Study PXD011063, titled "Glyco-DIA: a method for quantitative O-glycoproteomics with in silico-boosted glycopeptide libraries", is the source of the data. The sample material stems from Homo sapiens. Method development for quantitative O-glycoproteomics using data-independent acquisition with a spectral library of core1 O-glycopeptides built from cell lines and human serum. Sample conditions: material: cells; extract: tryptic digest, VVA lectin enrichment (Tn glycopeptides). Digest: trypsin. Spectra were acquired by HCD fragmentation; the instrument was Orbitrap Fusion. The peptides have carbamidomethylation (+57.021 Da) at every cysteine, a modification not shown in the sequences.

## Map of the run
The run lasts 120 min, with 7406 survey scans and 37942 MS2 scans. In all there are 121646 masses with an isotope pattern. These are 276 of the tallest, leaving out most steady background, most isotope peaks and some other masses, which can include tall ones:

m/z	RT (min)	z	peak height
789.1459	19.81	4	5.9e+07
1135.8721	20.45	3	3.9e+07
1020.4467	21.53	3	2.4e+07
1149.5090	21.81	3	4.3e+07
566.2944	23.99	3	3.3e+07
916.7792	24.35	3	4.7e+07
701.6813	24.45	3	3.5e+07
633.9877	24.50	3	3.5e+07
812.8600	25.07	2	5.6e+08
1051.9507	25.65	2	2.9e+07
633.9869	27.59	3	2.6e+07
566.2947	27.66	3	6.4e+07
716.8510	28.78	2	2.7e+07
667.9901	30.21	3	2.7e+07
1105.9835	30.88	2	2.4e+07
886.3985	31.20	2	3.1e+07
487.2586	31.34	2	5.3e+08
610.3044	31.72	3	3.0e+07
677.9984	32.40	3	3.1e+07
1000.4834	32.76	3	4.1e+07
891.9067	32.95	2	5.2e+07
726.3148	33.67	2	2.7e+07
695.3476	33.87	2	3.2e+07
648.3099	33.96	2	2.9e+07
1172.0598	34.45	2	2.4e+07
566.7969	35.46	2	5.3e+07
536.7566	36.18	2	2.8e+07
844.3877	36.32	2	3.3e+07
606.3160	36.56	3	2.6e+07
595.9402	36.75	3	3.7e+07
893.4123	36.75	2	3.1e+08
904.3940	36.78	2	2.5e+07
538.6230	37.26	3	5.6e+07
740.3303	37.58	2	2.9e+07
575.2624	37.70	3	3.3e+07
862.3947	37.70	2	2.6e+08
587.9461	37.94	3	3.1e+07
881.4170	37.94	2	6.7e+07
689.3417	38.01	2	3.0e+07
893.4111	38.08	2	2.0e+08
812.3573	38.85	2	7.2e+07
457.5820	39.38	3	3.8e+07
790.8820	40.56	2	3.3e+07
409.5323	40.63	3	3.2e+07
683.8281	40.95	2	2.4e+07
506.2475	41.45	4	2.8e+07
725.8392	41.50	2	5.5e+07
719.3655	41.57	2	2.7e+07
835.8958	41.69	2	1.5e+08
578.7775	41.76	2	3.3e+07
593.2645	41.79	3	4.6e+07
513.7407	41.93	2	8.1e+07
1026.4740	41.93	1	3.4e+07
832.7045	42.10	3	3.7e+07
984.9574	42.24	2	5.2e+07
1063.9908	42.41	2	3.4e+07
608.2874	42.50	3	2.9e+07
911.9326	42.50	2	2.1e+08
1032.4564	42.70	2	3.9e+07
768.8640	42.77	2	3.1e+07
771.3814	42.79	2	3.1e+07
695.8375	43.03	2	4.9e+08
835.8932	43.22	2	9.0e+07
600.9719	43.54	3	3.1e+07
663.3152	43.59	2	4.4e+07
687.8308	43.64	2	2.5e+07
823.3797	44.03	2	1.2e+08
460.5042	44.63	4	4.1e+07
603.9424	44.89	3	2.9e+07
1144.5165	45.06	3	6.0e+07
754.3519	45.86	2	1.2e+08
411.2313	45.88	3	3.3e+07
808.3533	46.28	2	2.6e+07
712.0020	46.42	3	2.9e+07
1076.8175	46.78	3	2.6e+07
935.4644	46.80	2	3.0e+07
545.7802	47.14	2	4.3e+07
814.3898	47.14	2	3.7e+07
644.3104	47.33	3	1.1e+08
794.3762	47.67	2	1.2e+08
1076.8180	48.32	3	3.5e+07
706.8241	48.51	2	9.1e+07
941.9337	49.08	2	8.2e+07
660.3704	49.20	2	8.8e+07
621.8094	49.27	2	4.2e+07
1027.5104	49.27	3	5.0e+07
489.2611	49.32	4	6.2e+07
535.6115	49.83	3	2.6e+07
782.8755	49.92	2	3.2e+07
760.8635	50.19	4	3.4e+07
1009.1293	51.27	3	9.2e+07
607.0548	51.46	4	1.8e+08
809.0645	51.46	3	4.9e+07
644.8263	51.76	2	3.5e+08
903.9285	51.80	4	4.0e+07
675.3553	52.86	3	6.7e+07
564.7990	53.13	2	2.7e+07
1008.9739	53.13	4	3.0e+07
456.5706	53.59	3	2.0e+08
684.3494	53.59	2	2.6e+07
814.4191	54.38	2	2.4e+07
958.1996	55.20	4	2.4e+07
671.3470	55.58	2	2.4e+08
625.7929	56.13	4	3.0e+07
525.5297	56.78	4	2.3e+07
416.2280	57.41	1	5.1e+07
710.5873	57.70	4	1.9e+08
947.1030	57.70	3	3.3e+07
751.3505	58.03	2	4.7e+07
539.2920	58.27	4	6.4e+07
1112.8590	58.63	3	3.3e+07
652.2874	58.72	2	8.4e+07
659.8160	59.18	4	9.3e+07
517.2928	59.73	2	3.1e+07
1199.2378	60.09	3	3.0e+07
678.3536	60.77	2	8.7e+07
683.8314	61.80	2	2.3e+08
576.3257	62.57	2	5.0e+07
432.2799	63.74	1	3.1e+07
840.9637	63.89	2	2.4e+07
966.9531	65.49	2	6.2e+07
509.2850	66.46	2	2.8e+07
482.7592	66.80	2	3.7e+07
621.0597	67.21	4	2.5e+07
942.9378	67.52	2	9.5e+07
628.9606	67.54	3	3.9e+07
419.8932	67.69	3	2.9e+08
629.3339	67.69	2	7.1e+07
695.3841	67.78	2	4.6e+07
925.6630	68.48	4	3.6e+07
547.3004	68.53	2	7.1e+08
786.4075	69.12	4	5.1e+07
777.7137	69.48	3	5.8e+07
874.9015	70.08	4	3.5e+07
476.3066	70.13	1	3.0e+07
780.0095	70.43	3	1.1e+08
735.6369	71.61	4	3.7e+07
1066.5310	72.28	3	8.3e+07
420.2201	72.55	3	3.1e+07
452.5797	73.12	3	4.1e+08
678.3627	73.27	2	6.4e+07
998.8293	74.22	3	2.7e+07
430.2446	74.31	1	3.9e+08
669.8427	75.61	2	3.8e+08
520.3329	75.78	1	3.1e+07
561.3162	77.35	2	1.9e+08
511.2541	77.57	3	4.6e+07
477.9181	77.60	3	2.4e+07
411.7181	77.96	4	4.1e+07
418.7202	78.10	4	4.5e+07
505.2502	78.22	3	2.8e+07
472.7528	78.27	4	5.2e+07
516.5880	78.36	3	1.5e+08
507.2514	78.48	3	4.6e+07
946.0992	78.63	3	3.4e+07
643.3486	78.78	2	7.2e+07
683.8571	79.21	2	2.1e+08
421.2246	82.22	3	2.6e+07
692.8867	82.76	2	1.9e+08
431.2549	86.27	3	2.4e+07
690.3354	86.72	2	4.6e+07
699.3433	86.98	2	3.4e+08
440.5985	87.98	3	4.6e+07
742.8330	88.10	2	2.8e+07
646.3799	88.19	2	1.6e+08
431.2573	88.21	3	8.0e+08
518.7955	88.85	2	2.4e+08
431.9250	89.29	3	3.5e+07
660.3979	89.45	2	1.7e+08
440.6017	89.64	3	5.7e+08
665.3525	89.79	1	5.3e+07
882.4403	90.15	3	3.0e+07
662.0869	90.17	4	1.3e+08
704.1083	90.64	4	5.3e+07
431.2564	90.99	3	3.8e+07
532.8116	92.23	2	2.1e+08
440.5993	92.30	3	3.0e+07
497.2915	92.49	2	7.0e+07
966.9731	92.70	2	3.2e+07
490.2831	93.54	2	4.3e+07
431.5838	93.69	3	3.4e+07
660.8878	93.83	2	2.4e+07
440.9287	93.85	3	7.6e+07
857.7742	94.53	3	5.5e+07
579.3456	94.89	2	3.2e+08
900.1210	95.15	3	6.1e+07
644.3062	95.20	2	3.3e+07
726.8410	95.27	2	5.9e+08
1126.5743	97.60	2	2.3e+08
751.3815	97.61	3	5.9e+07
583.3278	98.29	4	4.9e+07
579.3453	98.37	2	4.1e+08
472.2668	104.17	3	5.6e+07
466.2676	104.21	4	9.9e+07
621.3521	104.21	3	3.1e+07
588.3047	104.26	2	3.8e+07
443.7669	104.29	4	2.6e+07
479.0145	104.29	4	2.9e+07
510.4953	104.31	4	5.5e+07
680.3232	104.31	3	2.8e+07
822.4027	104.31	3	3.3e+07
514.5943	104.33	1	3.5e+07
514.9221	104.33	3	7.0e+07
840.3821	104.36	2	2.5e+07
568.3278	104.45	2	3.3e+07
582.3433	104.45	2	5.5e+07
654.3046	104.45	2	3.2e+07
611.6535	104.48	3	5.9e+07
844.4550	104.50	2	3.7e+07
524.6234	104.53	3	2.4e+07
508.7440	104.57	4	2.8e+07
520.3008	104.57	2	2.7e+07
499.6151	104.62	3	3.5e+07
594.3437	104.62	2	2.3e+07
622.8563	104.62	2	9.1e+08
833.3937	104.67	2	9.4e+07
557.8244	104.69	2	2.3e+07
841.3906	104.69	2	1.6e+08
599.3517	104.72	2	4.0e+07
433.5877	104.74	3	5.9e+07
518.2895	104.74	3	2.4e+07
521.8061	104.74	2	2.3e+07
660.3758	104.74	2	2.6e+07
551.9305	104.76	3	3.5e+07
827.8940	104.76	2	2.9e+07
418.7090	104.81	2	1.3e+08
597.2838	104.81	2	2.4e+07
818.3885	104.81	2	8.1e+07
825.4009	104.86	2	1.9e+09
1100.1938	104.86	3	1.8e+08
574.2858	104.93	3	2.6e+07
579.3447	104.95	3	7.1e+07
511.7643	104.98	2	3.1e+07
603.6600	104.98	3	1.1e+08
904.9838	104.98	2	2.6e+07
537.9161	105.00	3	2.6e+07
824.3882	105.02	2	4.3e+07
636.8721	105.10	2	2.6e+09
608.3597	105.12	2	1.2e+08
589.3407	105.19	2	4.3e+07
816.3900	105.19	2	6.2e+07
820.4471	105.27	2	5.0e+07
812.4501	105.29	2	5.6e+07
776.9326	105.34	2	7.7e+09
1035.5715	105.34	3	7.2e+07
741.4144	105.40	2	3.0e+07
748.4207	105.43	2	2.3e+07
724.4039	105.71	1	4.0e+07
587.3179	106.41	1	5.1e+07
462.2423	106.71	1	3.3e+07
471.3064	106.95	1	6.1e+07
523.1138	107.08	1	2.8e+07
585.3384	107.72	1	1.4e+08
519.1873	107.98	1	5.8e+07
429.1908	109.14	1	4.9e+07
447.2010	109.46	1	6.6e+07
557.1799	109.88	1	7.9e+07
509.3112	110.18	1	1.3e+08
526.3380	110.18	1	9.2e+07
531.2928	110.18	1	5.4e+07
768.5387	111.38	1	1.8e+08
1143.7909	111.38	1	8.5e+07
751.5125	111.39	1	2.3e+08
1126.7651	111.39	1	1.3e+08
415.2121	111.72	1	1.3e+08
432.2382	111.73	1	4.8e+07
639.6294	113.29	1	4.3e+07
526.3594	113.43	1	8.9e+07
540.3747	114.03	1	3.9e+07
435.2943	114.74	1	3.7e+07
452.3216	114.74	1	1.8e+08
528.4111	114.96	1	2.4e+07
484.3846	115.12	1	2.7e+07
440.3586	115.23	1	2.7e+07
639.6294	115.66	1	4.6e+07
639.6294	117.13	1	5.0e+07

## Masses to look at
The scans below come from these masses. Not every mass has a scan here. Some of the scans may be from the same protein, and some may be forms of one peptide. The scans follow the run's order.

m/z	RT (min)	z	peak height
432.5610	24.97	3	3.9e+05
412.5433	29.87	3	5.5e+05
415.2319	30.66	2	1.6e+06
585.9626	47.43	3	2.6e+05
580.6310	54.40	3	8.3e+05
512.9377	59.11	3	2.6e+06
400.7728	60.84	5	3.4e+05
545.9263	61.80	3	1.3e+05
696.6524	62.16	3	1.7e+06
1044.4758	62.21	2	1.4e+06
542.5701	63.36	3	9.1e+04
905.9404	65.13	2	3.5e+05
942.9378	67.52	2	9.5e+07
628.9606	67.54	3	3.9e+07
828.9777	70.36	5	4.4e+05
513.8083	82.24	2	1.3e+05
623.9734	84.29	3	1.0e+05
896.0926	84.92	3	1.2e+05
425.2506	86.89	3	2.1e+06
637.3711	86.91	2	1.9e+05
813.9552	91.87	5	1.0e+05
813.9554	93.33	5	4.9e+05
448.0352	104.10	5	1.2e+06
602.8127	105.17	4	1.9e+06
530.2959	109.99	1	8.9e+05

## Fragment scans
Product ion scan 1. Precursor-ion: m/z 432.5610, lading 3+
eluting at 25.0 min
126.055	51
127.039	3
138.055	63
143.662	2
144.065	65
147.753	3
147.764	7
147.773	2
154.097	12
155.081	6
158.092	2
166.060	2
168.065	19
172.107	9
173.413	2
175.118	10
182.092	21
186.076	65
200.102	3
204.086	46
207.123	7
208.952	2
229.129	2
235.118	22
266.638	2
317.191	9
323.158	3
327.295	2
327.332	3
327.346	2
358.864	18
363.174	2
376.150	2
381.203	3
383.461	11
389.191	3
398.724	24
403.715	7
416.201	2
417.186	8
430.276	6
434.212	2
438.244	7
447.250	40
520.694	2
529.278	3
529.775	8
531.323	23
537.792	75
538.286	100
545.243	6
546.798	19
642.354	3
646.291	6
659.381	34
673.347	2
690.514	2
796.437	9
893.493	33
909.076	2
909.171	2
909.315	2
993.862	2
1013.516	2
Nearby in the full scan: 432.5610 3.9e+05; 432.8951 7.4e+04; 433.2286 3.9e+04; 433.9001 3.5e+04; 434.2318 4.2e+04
Peptide matches:
#1 QAPHQT(+203.08)LAAR (probable, 90%)
Protein: Lysosome-associated membrane glycoprotein 3 (LAMP3, Q9UQV4)
Matched peaks: 138.055: HexNAc fragment | 144.065: HexNAc fragment | 158.092: y1-NH3 | 168.065: HexNAc-2H2O | 172.107: a2 | 175.118: y1 | 182.092: b2-H2O | 186.076: HexNAc-H2O | 200.102: b2 | 204.086: HexNAc | 207.123: int PH-CO | 229.129: y2-NH3 | 235.118: int PH | 317.191: y3 | 323.158: b6-H2O++ | 363.174: int PHQ | 398.724: y7++ | 416.201: b4-H2O | 417.186: b4-NH3 | 430.276: y4 | 434.212: b4 | 438.244: y8-H2O++ | 447.250: y8++ | 531.323: y5 | 545.243: b5-NH3 | 546.798: Y0++ | 642.354: y6-NH3 | 646.291: b6-NH3 | 659.381: y6 | 796.437: y7 | 893.493: y8

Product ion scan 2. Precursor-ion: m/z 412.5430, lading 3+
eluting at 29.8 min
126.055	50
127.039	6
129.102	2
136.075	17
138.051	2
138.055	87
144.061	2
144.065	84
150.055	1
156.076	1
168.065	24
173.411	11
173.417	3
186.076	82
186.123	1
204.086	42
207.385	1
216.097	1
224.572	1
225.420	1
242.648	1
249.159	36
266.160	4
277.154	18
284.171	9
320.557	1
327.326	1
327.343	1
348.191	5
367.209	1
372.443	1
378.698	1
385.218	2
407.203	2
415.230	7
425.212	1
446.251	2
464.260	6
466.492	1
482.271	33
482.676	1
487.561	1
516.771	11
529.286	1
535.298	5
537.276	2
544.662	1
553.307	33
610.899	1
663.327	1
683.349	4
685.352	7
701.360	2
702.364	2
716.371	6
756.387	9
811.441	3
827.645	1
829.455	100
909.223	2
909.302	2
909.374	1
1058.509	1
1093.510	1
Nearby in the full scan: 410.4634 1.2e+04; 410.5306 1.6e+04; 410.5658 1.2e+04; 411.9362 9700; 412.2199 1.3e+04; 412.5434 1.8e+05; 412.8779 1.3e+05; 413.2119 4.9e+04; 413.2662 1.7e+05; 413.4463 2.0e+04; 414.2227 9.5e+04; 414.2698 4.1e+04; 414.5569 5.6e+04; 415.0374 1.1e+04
Peptide matches:
#1 LYAPT(+406.16)HK (probable, 90%)
Protein: Golgi integral membrane protein 4 (GOLIM4, O00461)
Matched peaks: 129.102: y1-H2O | 136.075: immonium Y | 138.055: HexNAc fragment | 144.065: HexNAc fragment | 168.065: HexNAc-2H2O | 186.076: HexNAc-H2O | 204.086: HexNAc | 249.159: a2 | 266.160: y2-H2O | 277.154: b2 | 284.171: y2 | 348.191: b3 | 367.209: y3-H2O | 385.218: y3 | 407.203: int APTH | 415.230: Y0++ | 464.260: y4-H2O | 482.271: y4 | 516.771: Y1++ | 535.298: y5-H2O | 553.307: y5 | 683.349: b6 | 716.371: y6 | 829.455: Y0

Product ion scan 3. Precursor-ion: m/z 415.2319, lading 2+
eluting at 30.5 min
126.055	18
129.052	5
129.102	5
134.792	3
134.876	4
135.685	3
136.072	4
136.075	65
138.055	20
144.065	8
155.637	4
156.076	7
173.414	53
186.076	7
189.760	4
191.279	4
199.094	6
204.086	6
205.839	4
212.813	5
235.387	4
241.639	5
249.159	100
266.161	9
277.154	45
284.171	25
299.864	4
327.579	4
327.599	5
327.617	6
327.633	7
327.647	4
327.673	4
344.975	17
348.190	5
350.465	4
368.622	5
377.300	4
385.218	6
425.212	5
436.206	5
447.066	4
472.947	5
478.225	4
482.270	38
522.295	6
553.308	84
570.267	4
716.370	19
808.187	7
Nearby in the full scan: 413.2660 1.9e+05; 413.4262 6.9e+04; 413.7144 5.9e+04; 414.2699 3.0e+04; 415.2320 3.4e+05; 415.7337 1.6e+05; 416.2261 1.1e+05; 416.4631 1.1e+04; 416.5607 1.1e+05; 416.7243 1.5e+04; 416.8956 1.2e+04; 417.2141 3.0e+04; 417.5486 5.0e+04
Peptide matches:
#1 LYAPTHK (confident, 99%)
Protein: Golgi integral membrane protein 4 (GOLIM4, O00461)
Matched peaks: 129.102: y1-H2O | 136.075: immonium Y | 241.639: y4++ | 249.159: a2 | 266.161: y2-H2O | 277.154: b2 | 284.171: y2 | 348.190: b3 | 385.218: y3 | 482.270: y4 | 553.308: y5 | 716.370: y6

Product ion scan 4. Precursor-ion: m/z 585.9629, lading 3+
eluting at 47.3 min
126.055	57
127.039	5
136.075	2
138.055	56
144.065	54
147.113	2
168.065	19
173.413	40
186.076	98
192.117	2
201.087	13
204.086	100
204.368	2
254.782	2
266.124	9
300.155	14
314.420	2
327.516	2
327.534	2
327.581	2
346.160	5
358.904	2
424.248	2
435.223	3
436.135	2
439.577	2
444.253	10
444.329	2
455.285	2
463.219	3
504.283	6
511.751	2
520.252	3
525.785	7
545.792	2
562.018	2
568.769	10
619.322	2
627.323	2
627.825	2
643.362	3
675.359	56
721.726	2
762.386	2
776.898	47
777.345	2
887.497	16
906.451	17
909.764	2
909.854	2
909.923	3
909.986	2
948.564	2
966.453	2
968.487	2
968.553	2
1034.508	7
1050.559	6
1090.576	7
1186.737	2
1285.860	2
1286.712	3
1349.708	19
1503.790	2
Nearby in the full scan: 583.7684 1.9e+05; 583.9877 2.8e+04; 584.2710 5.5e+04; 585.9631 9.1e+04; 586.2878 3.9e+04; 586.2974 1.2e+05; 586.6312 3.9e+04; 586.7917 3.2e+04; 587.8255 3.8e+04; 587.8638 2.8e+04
Peptide matches:
#1 AEVYPS(+406.16)AKPM(+15.99)IK (probable, 90%)
Protein: Golgi integral membrane protein 4 (GOLIM4, O00461)
Matched peaks: 136.075: immonium Y | 138.055: HexNAc fragment | 144.065: HexNAc fragment | 147.113: y1 | 168.065: HexNAc-2H2O | 186.076: HexNAc-H2O | 201.087: b2 | 204.086: HexNAc | 300.155: b3 | 435.223: a4 | 444.253: y8++ | 463.219: b4 | 504.283: y4 | 525.785: y9++ | 675.359: Y0++ | 776.898: Y1++ | 887.497: y8 | 1050.559: y9 | 1349.708: Y0

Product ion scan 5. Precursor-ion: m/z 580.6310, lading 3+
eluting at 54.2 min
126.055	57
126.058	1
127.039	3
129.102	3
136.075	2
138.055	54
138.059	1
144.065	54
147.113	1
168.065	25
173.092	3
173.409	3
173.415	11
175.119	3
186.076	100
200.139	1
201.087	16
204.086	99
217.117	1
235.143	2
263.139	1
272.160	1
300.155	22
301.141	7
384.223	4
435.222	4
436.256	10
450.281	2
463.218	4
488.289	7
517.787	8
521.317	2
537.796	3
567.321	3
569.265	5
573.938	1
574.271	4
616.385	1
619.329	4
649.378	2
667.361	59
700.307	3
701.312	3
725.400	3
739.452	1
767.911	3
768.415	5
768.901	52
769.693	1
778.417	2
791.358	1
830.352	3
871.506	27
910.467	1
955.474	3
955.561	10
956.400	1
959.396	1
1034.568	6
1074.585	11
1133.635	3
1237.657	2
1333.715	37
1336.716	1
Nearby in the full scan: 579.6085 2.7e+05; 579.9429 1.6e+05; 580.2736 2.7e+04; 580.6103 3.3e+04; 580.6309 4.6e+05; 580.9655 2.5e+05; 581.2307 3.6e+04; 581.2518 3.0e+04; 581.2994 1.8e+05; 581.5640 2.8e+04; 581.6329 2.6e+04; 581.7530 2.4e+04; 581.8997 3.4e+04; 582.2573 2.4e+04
Peptide matches:
#1 AEVYPS(+406.16)AKPMIK (probable, 90%)
Protein: Golgi integral membrane protein 4 (GOLIM4, O00461)
Matched peaks: 129.102: y1-H2O | 136.075: immonium Y | 138.055: HexNAc fragment | 144.065: HexNAc fragment | 147.113: y1 | 168.065: HexNAc-2H2O | 173.092: a2 | 186.076: HexNAc-H2O | 200.139: int AK | 201.087: b2 | 204.086: HexNAc | 235.143: int VY-CO | 263.139: int VY | 272.160: a3 | 300.155: b3 | 384.223: int PSAK | 435.222: a4 | 436.256: y8++ | 463.218: b4 | 488.289: y4 | 517.787: y9++ | 567.321: y10++ | 616.385: y5 | 667.361: Y0++ | 768.901: Y1++ | 871.506: y8 | 1034.568: y9 | 1133.635: y10 | 1333.715: Y0

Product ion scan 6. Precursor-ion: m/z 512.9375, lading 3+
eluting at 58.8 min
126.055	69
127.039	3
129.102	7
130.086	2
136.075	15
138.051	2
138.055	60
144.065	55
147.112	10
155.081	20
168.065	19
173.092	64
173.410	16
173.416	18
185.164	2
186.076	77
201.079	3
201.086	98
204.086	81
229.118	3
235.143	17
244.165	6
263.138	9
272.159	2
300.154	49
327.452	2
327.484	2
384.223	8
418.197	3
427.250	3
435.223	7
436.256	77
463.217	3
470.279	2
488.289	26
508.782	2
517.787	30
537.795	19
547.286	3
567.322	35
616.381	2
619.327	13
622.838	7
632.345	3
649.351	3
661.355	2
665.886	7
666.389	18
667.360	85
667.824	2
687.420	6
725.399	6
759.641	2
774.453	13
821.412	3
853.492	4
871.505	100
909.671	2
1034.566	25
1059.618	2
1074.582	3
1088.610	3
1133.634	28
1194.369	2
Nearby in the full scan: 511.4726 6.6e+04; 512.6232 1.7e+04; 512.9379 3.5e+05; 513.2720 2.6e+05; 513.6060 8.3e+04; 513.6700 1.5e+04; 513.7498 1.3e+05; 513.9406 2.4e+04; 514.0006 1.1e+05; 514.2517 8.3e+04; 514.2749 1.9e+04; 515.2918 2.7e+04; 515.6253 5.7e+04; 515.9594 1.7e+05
Peptide matches:
#1 AEVYPS(+203.08)AKPMIK (probable, 90%)
Protein: Golgi integral membrane protein 4 (GOLIM4, O00461)
Matched peaks: 129.102: y1-H2O | 130.086: y1-NH3 | 136.075: immonium Y | 138.055: HexNAc fragment | 144.065: HexNAc fragment | 147.112: y1 | 168.065: HexNAc-2H2O | 173.092: a2 | 186.076: HexNAc-H2O | 201.086: b2 | 204.086: HexNAc | 229.118: int EV | 235.143: int VY-CO | 263.138: int VY | 272.159: a3 | 300.154: b3 | 384.223: int PSAK | 427.250: y8-H2O++ | 435.223: a4 | 436.256: y8++ | 463.217: b4 | 470.279: y4-H2O | 488.289: y4 | 508.782: y9-H2O++ | 517.787: y9++ | 567.322: y10++ | 616.381: y5 | 622.838: y11-H2O++ | 667.360: Y0++ | 687.420: y6 | 774.453: y7 | 853.492: y8-H2O | 871.505: y8 | 1034.566: y9 | 1133.634: y10

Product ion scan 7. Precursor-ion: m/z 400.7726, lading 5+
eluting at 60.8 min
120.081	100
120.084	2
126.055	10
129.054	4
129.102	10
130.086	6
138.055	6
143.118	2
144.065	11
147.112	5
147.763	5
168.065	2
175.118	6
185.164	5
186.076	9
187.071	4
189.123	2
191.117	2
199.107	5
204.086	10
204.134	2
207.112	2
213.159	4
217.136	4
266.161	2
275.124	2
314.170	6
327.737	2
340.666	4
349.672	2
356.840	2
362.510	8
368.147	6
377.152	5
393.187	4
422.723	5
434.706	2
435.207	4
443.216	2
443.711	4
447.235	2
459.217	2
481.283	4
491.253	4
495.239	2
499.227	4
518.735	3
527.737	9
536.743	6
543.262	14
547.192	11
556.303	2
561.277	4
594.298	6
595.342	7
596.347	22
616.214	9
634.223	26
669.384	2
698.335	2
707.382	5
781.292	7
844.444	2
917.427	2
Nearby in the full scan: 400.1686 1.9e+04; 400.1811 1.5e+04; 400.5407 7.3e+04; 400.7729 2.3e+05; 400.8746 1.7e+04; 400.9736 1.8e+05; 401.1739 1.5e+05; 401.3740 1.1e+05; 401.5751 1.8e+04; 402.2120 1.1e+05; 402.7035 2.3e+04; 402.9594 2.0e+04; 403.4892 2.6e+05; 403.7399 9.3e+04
Peptide matches:
#1 CRDDSFFGETSHNYHK (confident, 99%)
Protein: Matrin-3 (MATR3, P43243)
Matched peaks: 120.081: immonium F | 129.102: y1-H2O | 130.086: y1-NH3 | 147.112: y1 | 187.071: int GE | 266.161: y2-H2O | 349.672: y5++ | 393.187: y6++ | 434.706: y7-H2O++ | 443.711: y7++ | 447.235: y3 | 499.227: y8-H2O++ | 527.737: y9-H2O++ | 536.743: y9++ | 543.262: y4-H2O | 547.192: b4 | 561.277: y4 | 616.214: b5-H2O | 634.223: b5 | 698.335: y5 | 781.292: b6

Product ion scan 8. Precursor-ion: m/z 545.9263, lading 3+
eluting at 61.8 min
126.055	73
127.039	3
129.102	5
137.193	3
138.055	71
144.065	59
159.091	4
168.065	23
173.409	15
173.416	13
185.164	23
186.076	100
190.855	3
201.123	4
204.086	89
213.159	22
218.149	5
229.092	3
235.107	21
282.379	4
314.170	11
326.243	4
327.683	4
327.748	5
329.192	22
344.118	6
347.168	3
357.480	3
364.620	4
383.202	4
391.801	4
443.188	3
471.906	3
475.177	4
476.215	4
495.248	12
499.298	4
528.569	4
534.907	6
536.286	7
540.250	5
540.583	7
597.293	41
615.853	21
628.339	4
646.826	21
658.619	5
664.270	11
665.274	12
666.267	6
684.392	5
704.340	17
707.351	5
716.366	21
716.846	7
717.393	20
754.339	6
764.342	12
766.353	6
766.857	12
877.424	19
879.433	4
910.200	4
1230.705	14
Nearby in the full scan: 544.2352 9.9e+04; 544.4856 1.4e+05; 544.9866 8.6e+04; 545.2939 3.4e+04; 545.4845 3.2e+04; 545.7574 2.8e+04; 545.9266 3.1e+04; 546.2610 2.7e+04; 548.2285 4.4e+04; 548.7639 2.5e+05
Peptide matches:
#1 NNDVWQNHEAVPGR (confident, 99%)
Protein: Golgi integral membrane protein 4 (GOLIM4, O00461)
Matched peaks: 159.091: immonium W | 229.092: b2 | 329.192: y3 | 344.118: b3 | 383.202: y7++ | 443.188: b4 | 495.248: y9-H2O++ | 499.298: y5 | 540.250: parent-NH3+++ | 540.583: parent-NH3+++ 13C | 597.293: y10++ | 628.339: y6 | 646.826: y11++ | 704.340: y12++ | 879.433: y8

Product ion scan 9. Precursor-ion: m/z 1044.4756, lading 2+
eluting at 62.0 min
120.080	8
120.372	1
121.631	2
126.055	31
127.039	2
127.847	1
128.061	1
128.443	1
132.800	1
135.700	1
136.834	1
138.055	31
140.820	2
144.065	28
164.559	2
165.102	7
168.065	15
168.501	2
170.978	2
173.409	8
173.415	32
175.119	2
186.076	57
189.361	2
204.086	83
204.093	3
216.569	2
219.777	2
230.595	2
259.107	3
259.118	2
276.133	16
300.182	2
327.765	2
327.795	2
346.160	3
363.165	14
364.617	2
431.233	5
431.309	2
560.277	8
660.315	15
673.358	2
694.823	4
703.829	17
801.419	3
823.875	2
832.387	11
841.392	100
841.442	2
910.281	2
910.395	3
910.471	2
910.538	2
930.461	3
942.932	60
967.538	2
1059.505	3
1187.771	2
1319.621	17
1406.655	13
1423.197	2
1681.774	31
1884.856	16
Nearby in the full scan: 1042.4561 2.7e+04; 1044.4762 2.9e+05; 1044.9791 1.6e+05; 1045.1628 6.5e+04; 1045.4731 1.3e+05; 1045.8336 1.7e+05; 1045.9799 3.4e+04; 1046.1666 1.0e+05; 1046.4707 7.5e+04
Peptide matches:
#1 FQS(+406.16)PYEEQLEQQR (probable, 90%)
Protein: Golgi integral membrane protein 4 (GOLIM4, O00461)
Matched peaks: 120.080: immonium F | 138.055: HexNAc fragment | 144.065: HexNAc fragment | 168.065: HexNAc-2H2O | 175.119: y1 | 186.076: HexNAc-H2O | 204.086: HexNAc | 259.107: b2-NH3 | 276.133: b2 | 363.165: b3 | 431.233: y3 | 560.277: y4 | 660.315: y10++ | 673.358: y5 | 694.823: y11-H2O++ | 703.829: y11++ | 801.419: y6 | 841.392: Y0++ | 930.461: y7 | 942.932: Y1++ | 1059.505: y8 | 1319.621: y10 | 1406.655: y11 | 1681.774: Y0 | 1884.856: Y1

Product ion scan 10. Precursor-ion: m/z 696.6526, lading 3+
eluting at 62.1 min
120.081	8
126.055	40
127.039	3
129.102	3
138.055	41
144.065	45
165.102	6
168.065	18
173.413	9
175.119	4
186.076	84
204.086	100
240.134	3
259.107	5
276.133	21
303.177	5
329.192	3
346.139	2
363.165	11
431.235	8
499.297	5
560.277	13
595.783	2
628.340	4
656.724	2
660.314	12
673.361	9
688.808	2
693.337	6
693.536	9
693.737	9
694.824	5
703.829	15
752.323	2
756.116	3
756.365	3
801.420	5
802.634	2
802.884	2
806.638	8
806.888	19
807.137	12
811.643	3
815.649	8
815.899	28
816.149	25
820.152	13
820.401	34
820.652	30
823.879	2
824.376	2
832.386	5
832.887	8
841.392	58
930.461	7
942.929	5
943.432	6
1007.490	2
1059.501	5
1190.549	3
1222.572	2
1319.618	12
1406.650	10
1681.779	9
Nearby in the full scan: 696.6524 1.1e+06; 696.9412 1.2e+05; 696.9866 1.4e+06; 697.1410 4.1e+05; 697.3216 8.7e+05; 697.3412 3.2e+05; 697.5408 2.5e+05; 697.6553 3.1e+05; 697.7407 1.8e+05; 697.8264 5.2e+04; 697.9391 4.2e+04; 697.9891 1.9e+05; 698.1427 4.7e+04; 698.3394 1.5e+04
Peptide matches:
#1 FQS(+406.16)PYEEQLEQQR (probable, 90%)
Protein: Golgi integral membrane protein 4 (GOLIM4, O00461)
Matched peaks: 120.081: immonium F | 138.055: HexNAc fragment | 144.065: HexNAc fragment | 168.065: HexNAc-2H2O | 175.119: y1 | 186.076: HexNAc-H2O | 204.086: HexNAc | 259.107: b2-NH3 | 276.133: b2 | 303.177: y2 | 346.139: b3-NH3 | 363.165: b3 | 431.235: y3 | 560.277: y4 | 660.314: y10++ | 673.361: y5 | 694.824: y11-H2O++ | 703.829: y11++ | 752.323: b6 | 801.420: y6 | 841.392: Y0++ | 930.461: y7 | 942.929: Y1++ | 943.432: Y1++ 13C | 1059.501: y8 | 1222.572: y9 | 1319.618: y10 | 1406.650: y11 | 1681.779: Y0

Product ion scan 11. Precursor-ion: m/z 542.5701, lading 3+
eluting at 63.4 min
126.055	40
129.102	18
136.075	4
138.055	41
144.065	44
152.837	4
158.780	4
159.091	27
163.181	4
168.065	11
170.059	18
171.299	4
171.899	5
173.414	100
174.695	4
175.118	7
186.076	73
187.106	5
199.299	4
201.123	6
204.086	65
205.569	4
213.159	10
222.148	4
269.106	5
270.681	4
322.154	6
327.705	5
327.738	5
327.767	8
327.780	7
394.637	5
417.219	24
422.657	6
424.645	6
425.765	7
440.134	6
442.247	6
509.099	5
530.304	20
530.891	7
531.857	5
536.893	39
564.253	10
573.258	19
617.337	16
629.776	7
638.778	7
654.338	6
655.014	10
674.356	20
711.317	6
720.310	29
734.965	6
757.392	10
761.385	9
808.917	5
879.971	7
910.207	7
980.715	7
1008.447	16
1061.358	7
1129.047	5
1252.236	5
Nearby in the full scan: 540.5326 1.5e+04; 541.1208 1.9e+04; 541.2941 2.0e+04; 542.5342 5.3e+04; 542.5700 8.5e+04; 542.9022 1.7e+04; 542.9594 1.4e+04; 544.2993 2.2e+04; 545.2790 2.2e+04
Peptide matches:
#1 WYMHSCSGSLQNR (confident, 99%)
Protein: Breast cancer type 1 susceptibility protein (BRCA1, P38398)
Matched peaks: 136.075: immonium Y | 159.091: immonium W | 175.118: y1 | 322.154: a2 | 417.219: y3 | 530.304: y4 | 536.893: parent-NH3+++ | 564.253: y10-H2O++ | 573.258: y10++ | 617.337: y5 | 629.776: y11-H2O++ | 638.778: y11++ | 674.356: y6 | 720.310: y12++ | 761.385: y7 | 1008.447: y9

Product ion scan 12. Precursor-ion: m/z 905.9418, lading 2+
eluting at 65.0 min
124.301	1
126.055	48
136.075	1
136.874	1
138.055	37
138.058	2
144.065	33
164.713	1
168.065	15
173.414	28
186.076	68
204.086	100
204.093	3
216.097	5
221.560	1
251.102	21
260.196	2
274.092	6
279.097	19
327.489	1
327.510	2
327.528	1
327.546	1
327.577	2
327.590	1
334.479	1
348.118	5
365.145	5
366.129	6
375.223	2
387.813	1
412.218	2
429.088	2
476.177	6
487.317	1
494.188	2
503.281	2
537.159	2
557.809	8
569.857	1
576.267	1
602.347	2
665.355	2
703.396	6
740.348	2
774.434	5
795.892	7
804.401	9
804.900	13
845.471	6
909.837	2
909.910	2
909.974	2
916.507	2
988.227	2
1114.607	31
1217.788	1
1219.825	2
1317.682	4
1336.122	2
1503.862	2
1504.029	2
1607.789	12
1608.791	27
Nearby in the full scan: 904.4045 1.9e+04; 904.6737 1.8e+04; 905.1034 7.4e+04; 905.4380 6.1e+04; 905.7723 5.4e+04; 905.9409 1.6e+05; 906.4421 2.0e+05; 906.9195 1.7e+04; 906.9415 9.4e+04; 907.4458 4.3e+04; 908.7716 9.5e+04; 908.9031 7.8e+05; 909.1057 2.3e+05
Peptide matches:
#1 DYSQPTAAATVQDIK and O-linked sugar of composition HexNAc1 (+203.079 Da), position not fixed by the fragments (probable, 90%)
Protein: Lysosome-associated membrane glycoprotein 3 (LAMP3, Q9UQV4)
Matched peaks: 136.075: immonium Y | 138.055: HexNAc fragment | 144.065: HexNAc fragment | 168.065: HexNAc-2H2O | 186.076: HexNAc-H2O | 204.086: HexNAc | 216.097: int SQ | 251.102: a2 | 260.196: y2 | 279.097: b2 | 348.118: b3-H2O | 366.129: b3 | 375.223: y3 | 412.218: int PTAAA | 476.177: b4-H2O | 494.188: b4 | 503.281: y4 | 557.809: y11++ | 602.347: y5 | 665.355: y13++ | 703.396: y6 | 774.434: y7 | 804.401: Y0++ | 804.900: Y0++ 13C | 845.471: y8 | 916.507: y9 | 1114.607: y11 | 1607.789: Y0

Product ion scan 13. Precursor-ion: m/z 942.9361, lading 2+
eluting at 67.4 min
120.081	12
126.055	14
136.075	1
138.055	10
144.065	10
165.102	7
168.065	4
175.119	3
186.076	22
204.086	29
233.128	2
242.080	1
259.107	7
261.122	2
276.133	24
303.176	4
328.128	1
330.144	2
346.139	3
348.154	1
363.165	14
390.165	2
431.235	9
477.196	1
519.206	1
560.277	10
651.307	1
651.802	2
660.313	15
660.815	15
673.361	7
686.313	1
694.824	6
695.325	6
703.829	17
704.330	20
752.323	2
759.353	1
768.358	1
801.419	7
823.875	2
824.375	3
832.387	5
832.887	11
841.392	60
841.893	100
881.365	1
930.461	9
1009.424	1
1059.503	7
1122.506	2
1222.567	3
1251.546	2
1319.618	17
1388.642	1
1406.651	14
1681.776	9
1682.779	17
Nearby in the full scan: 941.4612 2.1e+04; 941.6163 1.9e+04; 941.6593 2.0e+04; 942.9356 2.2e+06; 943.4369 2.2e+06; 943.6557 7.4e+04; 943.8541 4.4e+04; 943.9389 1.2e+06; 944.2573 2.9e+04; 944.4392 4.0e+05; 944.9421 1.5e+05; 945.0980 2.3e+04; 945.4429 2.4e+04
Peptide matches:
#1 FQS(+203.08)PYEEQLEQQR (probable, 90%)
Protein: Golgi integral membrane protein 4 (GOLIM4, O00461)
Matched peaks: 120.081: immonium F | 136.075: immonium Y | 138.055: HexNAc fragment | 144.065: HexNAc fragment | 168.065: HexNAc-2H2O | 175.119: y1 | 186.076: HexNAc-H2O | 204.086: HexNAc | 233.128: int PY-CO | 259.107: b2-NH3 | 261.122: int PY | 276.133: b2 | 303.176: y2 | 330.144: int SPY-H2O | 346.139: b3-NH3 | 348.154: int SPY | 363.165: b3 | 390.165: int PYE | 431.235: y3 | 477.196: int SPYE | 519.206: int PYEE | 560.277: y4 | 651.307: y10-H2O++ | 651.802: y10-NH3++ | 660.313: y10++ | 660.815: y10++ 13C | 673.361: y5 | 694.824: y11-H2O++ | 695.325: y11-H2O++ 13C | 703.829: y11++ | 704.330: y11++ 13C | 752.323: b6 | 801.419: y6 | 841.392: Y0++ | 841.893: Y0++ 13C | 881.365: b7 | 930.461: y7 | 1009.424: b8 | 1059.503: y8 | 1122.506: b9 | 1222.567: y9 | 1251.546: b10 | 1319.618: y10 | 1388.642: y11-H2O | 1406.651: y11 | 1681.776: Y0 | 1682.779: Y0 13C

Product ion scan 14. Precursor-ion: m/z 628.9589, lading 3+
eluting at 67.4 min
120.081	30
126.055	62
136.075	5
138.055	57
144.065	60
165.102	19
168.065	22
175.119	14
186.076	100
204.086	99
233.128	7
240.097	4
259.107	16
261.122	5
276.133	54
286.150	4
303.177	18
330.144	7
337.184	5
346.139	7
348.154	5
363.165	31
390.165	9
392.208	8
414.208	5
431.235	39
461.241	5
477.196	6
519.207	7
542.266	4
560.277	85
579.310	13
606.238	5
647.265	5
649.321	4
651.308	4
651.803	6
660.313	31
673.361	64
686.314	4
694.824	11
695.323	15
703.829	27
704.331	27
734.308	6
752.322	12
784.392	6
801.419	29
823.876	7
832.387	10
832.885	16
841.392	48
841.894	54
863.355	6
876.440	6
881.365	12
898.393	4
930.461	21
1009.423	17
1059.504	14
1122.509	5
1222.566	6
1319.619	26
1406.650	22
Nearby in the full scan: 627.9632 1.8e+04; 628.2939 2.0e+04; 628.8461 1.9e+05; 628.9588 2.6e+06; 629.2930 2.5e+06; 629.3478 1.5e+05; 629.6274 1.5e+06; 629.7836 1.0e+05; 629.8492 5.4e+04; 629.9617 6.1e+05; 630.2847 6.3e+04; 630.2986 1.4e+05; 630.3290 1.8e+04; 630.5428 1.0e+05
Peptide matches:
#1 FQS(+203.08)PYEEQLEQQR (probable, 90%)
Protein: Golgi integral membrane protein 4 (GOLIM4, O00461)
Matched peaks: 120.081: immonium F | 136.075: immonium Y | 138.055: HexNAc fragment | 144.065: HexNAc fragment | 168.065: HexNAc-2H2O | 175.119: y1 | 186.076: HexNAc-H2O | 204.086: HexNAc | 233.128: int PY-CO | 259.107: b2-NH3 | 261.122: int PY | 276.133: b2 | 286.150: y2-NH3 | 303.177: y2 | 330.144: int SPY-H2O | 337.184: y5++ | 346.139: b3-NH3 | 348.154: int SPY | 363.165: b3 | 390.165: int PYE | 392.208: y6-H2O++ | 414.208: y3-NH3 | 431.235: y3 | 477.196: int SPYE | 519.207: int PYEE | 542.266: y4-H2O | 560.277: y4 | 647.265: int PYEEQ | 651.308: y10-H2O++ | 651.803: y10-NH3++ | 660.313: y10++ | 673.361: y5 | 694.824: y11-H2O++ | 695.323: y11-H2O++ 13C | 703.829: y11++ | 704.331: y11++ 13C | 734.308: b6-H2O | 752.322: b6 | 784.392: y6-NH3 | 801.419: y6 | 841.392: Y0++ | 841.894: Y0++ 13C | 863.355: b7-H2O | 881.365: b7 | 930.461: y7 | 1009.423: b8 | 1059.504: y8 | 1122.509: b9 | 1222.566: y9 | 1319.619: y10 | 1406.650: y11

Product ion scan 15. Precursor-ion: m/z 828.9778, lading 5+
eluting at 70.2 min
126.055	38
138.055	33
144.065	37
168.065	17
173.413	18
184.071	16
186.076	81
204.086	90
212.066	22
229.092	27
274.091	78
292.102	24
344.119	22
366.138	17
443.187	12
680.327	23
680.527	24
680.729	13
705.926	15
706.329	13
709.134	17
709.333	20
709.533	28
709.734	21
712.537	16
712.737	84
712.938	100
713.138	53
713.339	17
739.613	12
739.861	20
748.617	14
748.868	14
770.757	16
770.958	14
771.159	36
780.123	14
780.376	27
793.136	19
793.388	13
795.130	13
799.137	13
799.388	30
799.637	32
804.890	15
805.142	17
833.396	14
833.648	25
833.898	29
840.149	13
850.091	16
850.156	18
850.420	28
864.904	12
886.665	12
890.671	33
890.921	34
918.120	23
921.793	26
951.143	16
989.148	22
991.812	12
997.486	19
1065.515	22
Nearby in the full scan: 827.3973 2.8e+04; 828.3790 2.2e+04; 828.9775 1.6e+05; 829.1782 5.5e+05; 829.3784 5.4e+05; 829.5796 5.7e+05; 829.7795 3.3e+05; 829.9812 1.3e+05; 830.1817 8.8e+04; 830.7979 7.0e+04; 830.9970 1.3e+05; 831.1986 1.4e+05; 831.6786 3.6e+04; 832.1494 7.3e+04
Peptide matches: no confident match

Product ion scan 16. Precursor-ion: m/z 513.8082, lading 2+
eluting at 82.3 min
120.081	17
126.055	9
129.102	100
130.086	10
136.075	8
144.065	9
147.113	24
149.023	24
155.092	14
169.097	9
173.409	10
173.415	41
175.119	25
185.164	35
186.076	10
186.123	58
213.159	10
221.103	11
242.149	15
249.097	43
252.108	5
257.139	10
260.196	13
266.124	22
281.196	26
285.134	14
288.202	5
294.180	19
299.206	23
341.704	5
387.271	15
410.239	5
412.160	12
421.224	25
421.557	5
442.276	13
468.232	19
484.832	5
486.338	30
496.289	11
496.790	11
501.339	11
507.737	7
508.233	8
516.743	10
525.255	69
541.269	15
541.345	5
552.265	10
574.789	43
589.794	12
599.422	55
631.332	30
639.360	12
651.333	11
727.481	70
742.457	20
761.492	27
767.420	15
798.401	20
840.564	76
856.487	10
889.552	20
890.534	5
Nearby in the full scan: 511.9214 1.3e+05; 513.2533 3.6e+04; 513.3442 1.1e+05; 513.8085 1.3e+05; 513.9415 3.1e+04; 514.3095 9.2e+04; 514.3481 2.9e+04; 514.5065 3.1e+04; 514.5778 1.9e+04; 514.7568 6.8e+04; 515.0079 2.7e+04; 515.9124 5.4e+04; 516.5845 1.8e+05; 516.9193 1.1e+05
Peptide matches:
#1 HQLFLQLK (confident, 99%)
Protein: G protein pathway suppressor 2 (GPS2, Q13227)
Matched peaks: 120.081: immonium F | 129.102: y1-H2O | 130.086: y1-NH3 | 147.113: y1 | 249.097: b2-NH3 | 260.196: y2 | 266.124: b2 | 501.339: y4 | 639.360: b5 | 761.492: y6 | 767.420: b6 | 889.552: y7
Further peaks fit a co-eluting peptide: GKLQLVVLR (2+), giving 175.119: y1 | 186.123: b2 | 288.202: y2 | 299.206: b3 | 387.271: y3 | 486.338: y4 | 599.422: y5 | 727.481: y6 | 840.564: y7

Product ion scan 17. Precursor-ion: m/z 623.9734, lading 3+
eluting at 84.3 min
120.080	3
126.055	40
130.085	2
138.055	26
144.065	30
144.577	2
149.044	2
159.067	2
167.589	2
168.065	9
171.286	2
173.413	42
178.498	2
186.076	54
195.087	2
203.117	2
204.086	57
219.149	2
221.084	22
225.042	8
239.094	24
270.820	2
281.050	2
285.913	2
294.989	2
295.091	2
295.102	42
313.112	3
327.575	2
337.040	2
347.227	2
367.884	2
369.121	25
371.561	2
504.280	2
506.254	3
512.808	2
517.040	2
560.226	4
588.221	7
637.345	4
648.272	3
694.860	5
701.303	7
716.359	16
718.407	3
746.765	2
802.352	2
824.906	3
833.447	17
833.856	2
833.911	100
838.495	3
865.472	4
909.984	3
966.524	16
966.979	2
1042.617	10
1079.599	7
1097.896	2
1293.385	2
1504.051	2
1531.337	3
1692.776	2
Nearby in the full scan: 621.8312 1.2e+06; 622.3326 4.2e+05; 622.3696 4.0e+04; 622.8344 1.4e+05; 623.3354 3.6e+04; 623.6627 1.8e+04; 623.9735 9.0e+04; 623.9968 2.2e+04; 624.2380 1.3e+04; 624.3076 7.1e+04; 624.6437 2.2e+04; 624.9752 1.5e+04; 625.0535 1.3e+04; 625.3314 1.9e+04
Peptide matches:
#1 FMDGHITFQTAATVK with O-linked sugar of composition HexNAc1 (+203.079 Da); the site is not settled (probable, 90%)
Protein: Lysosome-associated membrane glycoprotein 3 (LAMP3, Q9UQV4)
Matched peaks: 120.080: immonium F | 130.085: y1-NH3 | 138.055: HexNAc fragment | 144.065: HexNAc fragment | 168.065: HexNAc-2H2O | 186.076: HexNAc-H2O | 195.087: int GH | 204.086: HexNAc | 347.227: y3 | 560.226: a5 | 588.221: b5 | 637.345: y12++ | 694.860: y13++ | 701.303: b6 | 718.407: y7 | 802.352: b7 | 833.911: Y0++ | 865.472: y8 | 966.524: y9 | 1079.599: y10

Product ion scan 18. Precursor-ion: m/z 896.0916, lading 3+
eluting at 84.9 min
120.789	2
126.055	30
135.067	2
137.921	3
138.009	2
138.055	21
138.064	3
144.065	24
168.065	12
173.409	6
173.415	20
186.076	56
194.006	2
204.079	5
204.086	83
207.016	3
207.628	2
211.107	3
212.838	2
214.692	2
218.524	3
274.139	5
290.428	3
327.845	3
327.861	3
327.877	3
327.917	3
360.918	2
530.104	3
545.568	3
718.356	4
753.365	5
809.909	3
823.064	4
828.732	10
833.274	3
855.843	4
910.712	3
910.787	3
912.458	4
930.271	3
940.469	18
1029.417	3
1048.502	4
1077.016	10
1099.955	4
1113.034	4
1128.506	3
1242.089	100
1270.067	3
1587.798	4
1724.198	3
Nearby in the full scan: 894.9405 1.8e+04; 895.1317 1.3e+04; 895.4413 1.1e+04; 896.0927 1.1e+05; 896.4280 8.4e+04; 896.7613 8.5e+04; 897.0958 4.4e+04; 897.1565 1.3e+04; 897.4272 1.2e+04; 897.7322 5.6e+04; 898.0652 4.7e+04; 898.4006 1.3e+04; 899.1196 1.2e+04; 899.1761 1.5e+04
Peptide matches: no peptide assigned

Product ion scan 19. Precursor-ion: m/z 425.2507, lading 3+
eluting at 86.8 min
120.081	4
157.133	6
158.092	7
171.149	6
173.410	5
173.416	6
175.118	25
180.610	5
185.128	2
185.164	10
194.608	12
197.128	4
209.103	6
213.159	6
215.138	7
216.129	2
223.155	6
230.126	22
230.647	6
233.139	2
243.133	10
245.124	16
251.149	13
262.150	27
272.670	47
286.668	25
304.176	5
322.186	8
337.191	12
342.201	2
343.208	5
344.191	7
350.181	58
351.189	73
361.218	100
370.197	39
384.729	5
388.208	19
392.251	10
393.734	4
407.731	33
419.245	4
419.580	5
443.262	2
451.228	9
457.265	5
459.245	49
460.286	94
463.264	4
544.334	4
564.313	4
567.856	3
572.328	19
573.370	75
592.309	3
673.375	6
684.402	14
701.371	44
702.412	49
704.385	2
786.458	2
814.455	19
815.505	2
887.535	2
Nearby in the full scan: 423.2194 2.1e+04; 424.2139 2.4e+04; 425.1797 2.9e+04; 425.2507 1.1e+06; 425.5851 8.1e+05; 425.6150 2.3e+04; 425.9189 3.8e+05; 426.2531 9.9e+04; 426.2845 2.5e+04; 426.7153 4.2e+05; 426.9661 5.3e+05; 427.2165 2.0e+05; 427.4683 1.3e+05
Peptide matches:
#1 HIHALELVVSR (confident, 99%)
Protein: Breast cancer type 1 susceptibility protein (BRCA1, P38398)
Matched peaks: 157.133: int AL-CO | 158.092: y1-NH3 | 175.118: y1 | 185.128: int AL | 185.164: int LV-CO | 194.608: b3++ | 209.103: int HA | 213.159: int LV | 215.138: int LE-CO | 223.155: a2 | 230.126: b4++ | 230.647: y4++ | 233.139: b2-H2O | 243.133: int LE | 245.124: y2-NH3 | 251.149: b2 | 262.150: y2 | 286.668: b5++ | 322.186: int IHA | 342.201: int ELV | 343.208: y3-H2O | 344.191: y3-NH3 | 351.189: b6++ | 361.218: y3 | 370.197: b3-H2O | 388.208: b3 | 407.731: b7++ | 419.245: parent-H2O+++ | 419.580: parent-H2O+++ 13C | 443.262: y4-NH3 | 451.228: int HALE | 457.265: b8++ | 459.245: b4 | 460.286: y4 | 544.334: a5 | 572.328: b5 | 573.370: y5 | 673.375: a6 | 684.402: y6-H2O | 701.371: b6 | 702.412: y6 | 786.458: a7 | 814.455: b7

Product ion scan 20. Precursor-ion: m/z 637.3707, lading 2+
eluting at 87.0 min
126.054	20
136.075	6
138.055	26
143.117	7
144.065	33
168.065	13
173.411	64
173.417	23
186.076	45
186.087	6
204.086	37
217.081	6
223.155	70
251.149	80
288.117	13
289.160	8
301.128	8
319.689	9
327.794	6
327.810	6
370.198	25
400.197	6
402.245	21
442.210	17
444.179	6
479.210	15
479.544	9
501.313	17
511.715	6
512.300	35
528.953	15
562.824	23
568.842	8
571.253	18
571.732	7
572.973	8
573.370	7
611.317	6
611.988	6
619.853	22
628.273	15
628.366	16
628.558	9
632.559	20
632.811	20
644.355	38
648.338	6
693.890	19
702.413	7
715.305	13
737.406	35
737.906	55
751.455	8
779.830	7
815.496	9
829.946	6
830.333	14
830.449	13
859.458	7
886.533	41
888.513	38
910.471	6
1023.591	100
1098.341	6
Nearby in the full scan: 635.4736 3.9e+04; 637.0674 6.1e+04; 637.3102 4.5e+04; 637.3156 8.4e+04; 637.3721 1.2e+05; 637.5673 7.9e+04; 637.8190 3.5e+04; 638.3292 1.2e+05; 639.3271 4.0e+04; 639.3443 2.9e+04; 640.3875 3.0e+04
Same neutral mass as scan 19, at another charge and at about the same time. Recurring here: that scan's b2, y5 and y6.
Peptide matches:
#1 HIHALELVVSR (confident, 99%)
Protein: Breast cancer type 1 susceptibility protein (BRCA1, P38398)
Matched peaks: 223.155: a2 | 251.149: b2 | 370.198: b3-H2O | 512.300: y9++ | 568.842: y10++ | 573.370: y5 | 628.366: parent-H2O++ | 702.413: y6 | 815.496: y7 | 886.533: y8 | 1023.591: y9

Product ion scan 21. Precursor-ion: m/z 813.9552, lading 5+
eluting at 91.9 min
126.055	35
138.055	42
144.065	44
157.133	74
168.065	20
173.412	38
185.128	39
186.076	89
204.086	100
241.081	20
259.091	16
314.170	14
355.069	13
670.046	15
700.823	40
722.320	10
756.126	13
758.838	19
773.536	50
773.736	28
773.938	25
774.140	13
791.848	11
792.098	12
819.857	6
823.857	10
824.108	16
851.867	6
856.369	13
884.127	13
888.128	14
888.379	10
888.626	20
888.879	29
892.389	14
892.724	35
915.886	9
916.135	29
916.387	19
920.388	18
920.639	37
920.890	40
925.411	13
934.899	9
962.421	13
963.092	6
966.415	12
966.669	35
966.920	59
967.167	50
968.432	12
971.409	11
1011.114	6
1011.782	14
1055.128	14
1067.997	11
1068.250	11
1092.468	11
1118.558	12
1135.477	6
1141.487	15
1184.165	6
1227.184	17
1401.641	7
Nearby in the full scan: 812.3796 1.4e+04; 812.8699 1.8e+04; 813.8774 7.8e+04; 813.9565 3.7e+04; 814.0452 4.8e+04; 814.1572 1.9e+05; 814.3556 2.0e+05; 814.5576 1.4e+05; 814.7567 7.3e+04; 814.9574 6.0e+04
Peptide matches: unidentified

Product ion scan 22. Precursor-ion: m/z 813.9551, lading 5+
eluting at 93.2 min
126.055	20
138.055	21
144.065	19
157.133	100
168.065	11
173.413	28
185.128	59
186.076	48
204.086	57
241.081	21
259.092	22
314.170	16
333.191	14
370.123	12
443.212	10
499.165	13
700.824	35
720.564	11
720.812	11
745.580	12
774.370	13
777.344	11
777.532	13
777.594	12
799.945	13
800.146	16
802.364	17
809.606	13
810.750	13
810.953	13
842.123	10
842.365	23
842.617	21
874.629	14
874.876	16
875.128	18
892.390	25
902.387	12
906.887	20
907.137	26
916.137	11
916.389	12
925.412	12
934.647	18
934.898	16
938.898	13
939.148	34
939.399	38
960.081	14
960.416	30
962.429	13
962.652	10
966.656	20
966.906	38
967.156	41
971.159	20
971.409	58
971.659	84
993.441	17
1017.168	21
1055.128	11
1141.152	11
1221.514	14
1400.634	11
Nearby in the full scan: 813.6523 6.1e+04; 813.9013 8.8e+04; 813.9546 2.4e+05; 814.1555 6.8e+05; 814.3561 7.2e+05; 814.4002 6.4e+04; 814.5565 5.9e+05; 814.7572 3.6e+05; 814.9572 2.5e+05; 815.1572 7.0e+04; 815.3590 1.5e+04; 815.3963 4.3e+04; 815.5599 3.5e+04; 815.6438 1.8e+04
Peptide matches: unassigned

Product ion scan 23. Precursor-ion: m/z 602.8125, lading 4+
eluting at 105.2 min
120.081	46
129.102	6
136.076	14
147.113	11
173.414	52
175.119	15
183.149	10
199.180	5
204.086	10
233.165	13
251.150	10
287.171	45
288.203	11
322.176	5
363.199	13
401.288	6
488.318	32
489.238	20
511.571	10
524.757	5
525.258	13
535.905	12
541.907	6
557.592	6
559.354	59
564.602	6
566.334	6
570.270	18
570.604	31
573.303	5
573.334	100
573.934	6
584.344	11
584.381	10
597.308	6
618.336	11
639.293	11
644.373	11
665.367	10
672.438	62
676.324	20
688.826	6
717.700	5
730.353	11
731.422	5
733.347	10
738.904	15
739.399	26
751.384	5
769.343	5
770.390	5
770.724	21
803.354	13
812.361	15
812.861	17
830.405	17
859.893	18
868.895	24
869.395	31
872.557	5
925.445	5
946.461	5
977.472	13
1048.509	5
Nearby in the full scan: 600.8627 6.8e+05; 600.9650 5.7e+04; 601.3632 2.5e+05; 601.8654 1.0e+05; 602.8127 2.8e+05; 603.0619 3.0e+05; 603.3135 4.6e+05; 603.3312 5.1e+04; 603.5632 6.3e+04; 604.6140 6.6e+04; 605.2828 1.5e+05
Peptide matches:
#1 VGTTEKEHEEHVCSILASLLR (confident, 99%)
Protein: Beta-catenin-like protein 1 (CTNNBL1, Q8WYA6)
Matched peaks: 129.102: a2 | 175.119: y1 | 288.203: y2 | 401.288: y3 | 488.318: y4 | 541.907: b14+++ | 559.354: y5 | 566.334: y10++ | 639.293: b11++ | 672.438: y6 | 688.826: b12++ | 717.700: y18+++ | 751.384: y19+++ | 770.390: y20+++ | 803.354: b14-H2O++ | 812.361: b14++ | 812.861: b14++ 13C | 859.893: b15-H2O++ | 868.895: b15++ | 869.395: b15++ 13C | 872.557: y8 | 925.445: b16++

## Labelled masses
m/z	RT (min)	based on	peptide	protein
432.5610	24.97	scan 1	QAPHQT(+203.08)LAAR	LAMP3
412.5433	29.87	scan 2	LYAPT(+406.16)HK	GOLIM4
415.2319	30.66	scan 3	LYAPTHK	GOLIM4
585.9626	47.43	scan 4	AEVYPS(+406.16)AKPM(+15.99)IK	GOLIM4
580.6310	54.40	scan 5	AEVYPS(+406.16)AKPMIK	GOLIM4
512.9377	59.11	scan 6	AEVYPS(+203.08)AKPMIK	GOLIM4
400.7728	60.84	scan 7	CRDDSFFGETSHNYHK	MATR3
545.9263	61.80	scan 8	NNDVWQNHEAVPGR	GOLIM4
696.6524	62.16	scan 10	FQS(+406.16)PYEEQLEQQR	GOLIM4
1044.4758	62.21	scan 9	FQS(+406.16)PYEEQLEQQR	GOLIM4
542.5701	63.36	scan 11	WYMHSCSGSLQNR	BRCA1
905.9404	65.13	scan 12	DYSQPTAAATVQDIK plus O-linked sugar of composition HexNAc1 (+203.079 Da), site not determined	LAMP3
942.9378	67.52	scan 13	FQS(+203.08)PYEEQLEQQR	GOLIM4
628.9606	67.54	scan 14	FQS(+203.08)PYEEQLEQQR	GOLIM4
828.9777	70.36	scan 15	unknown	-
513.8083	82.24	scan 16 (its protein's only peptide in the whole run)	HQLFLQLK	GPS2 (rests on one peptide)
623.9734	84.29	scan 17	FMDGHITFQTAATVK with O-linked sugar of composition HexNAc1 (+203.079 Da); the site is not settled	LAMP3
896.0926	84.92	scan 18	unknown	-
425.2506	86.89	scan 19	HIHALELVVSR	BRCA1
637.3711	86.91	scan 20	HIHALELVVSR	BRCA1
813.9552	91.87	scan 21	unknown	-
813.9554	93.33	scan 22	unknown	-
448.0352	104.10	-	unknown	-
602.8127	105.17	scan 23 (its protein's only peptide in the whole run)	VGTTEKEHEEHVCSILASLLR	CTNNBL1 (rests on one peptide)
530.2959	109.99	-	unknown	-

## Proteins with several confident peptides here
- Scans 1, 12 and 17: 3 peptides of Lysosome-associated membrane glycoprotein 3 (LAMP3, Q9UQV4). These scans cover residues 35-49 and 58-82 of its 416 residues.
- Scans 2, 3, 4, 5, 6, 8, 9, 10, 13 and 14: 4 peptides of Golgi integral membrane protein 4 (GOLIM4, O00461). These scans cover residues 285-298, 304-310 and 391-415 of its 696 residues.
- Scans 11, 19 and 20: 2 peptides of Breast cancer type 1 susceptibility protein (BRCA1, P38398). These scans cover residues 619-629 and 1508-1520 of its 1863 residues.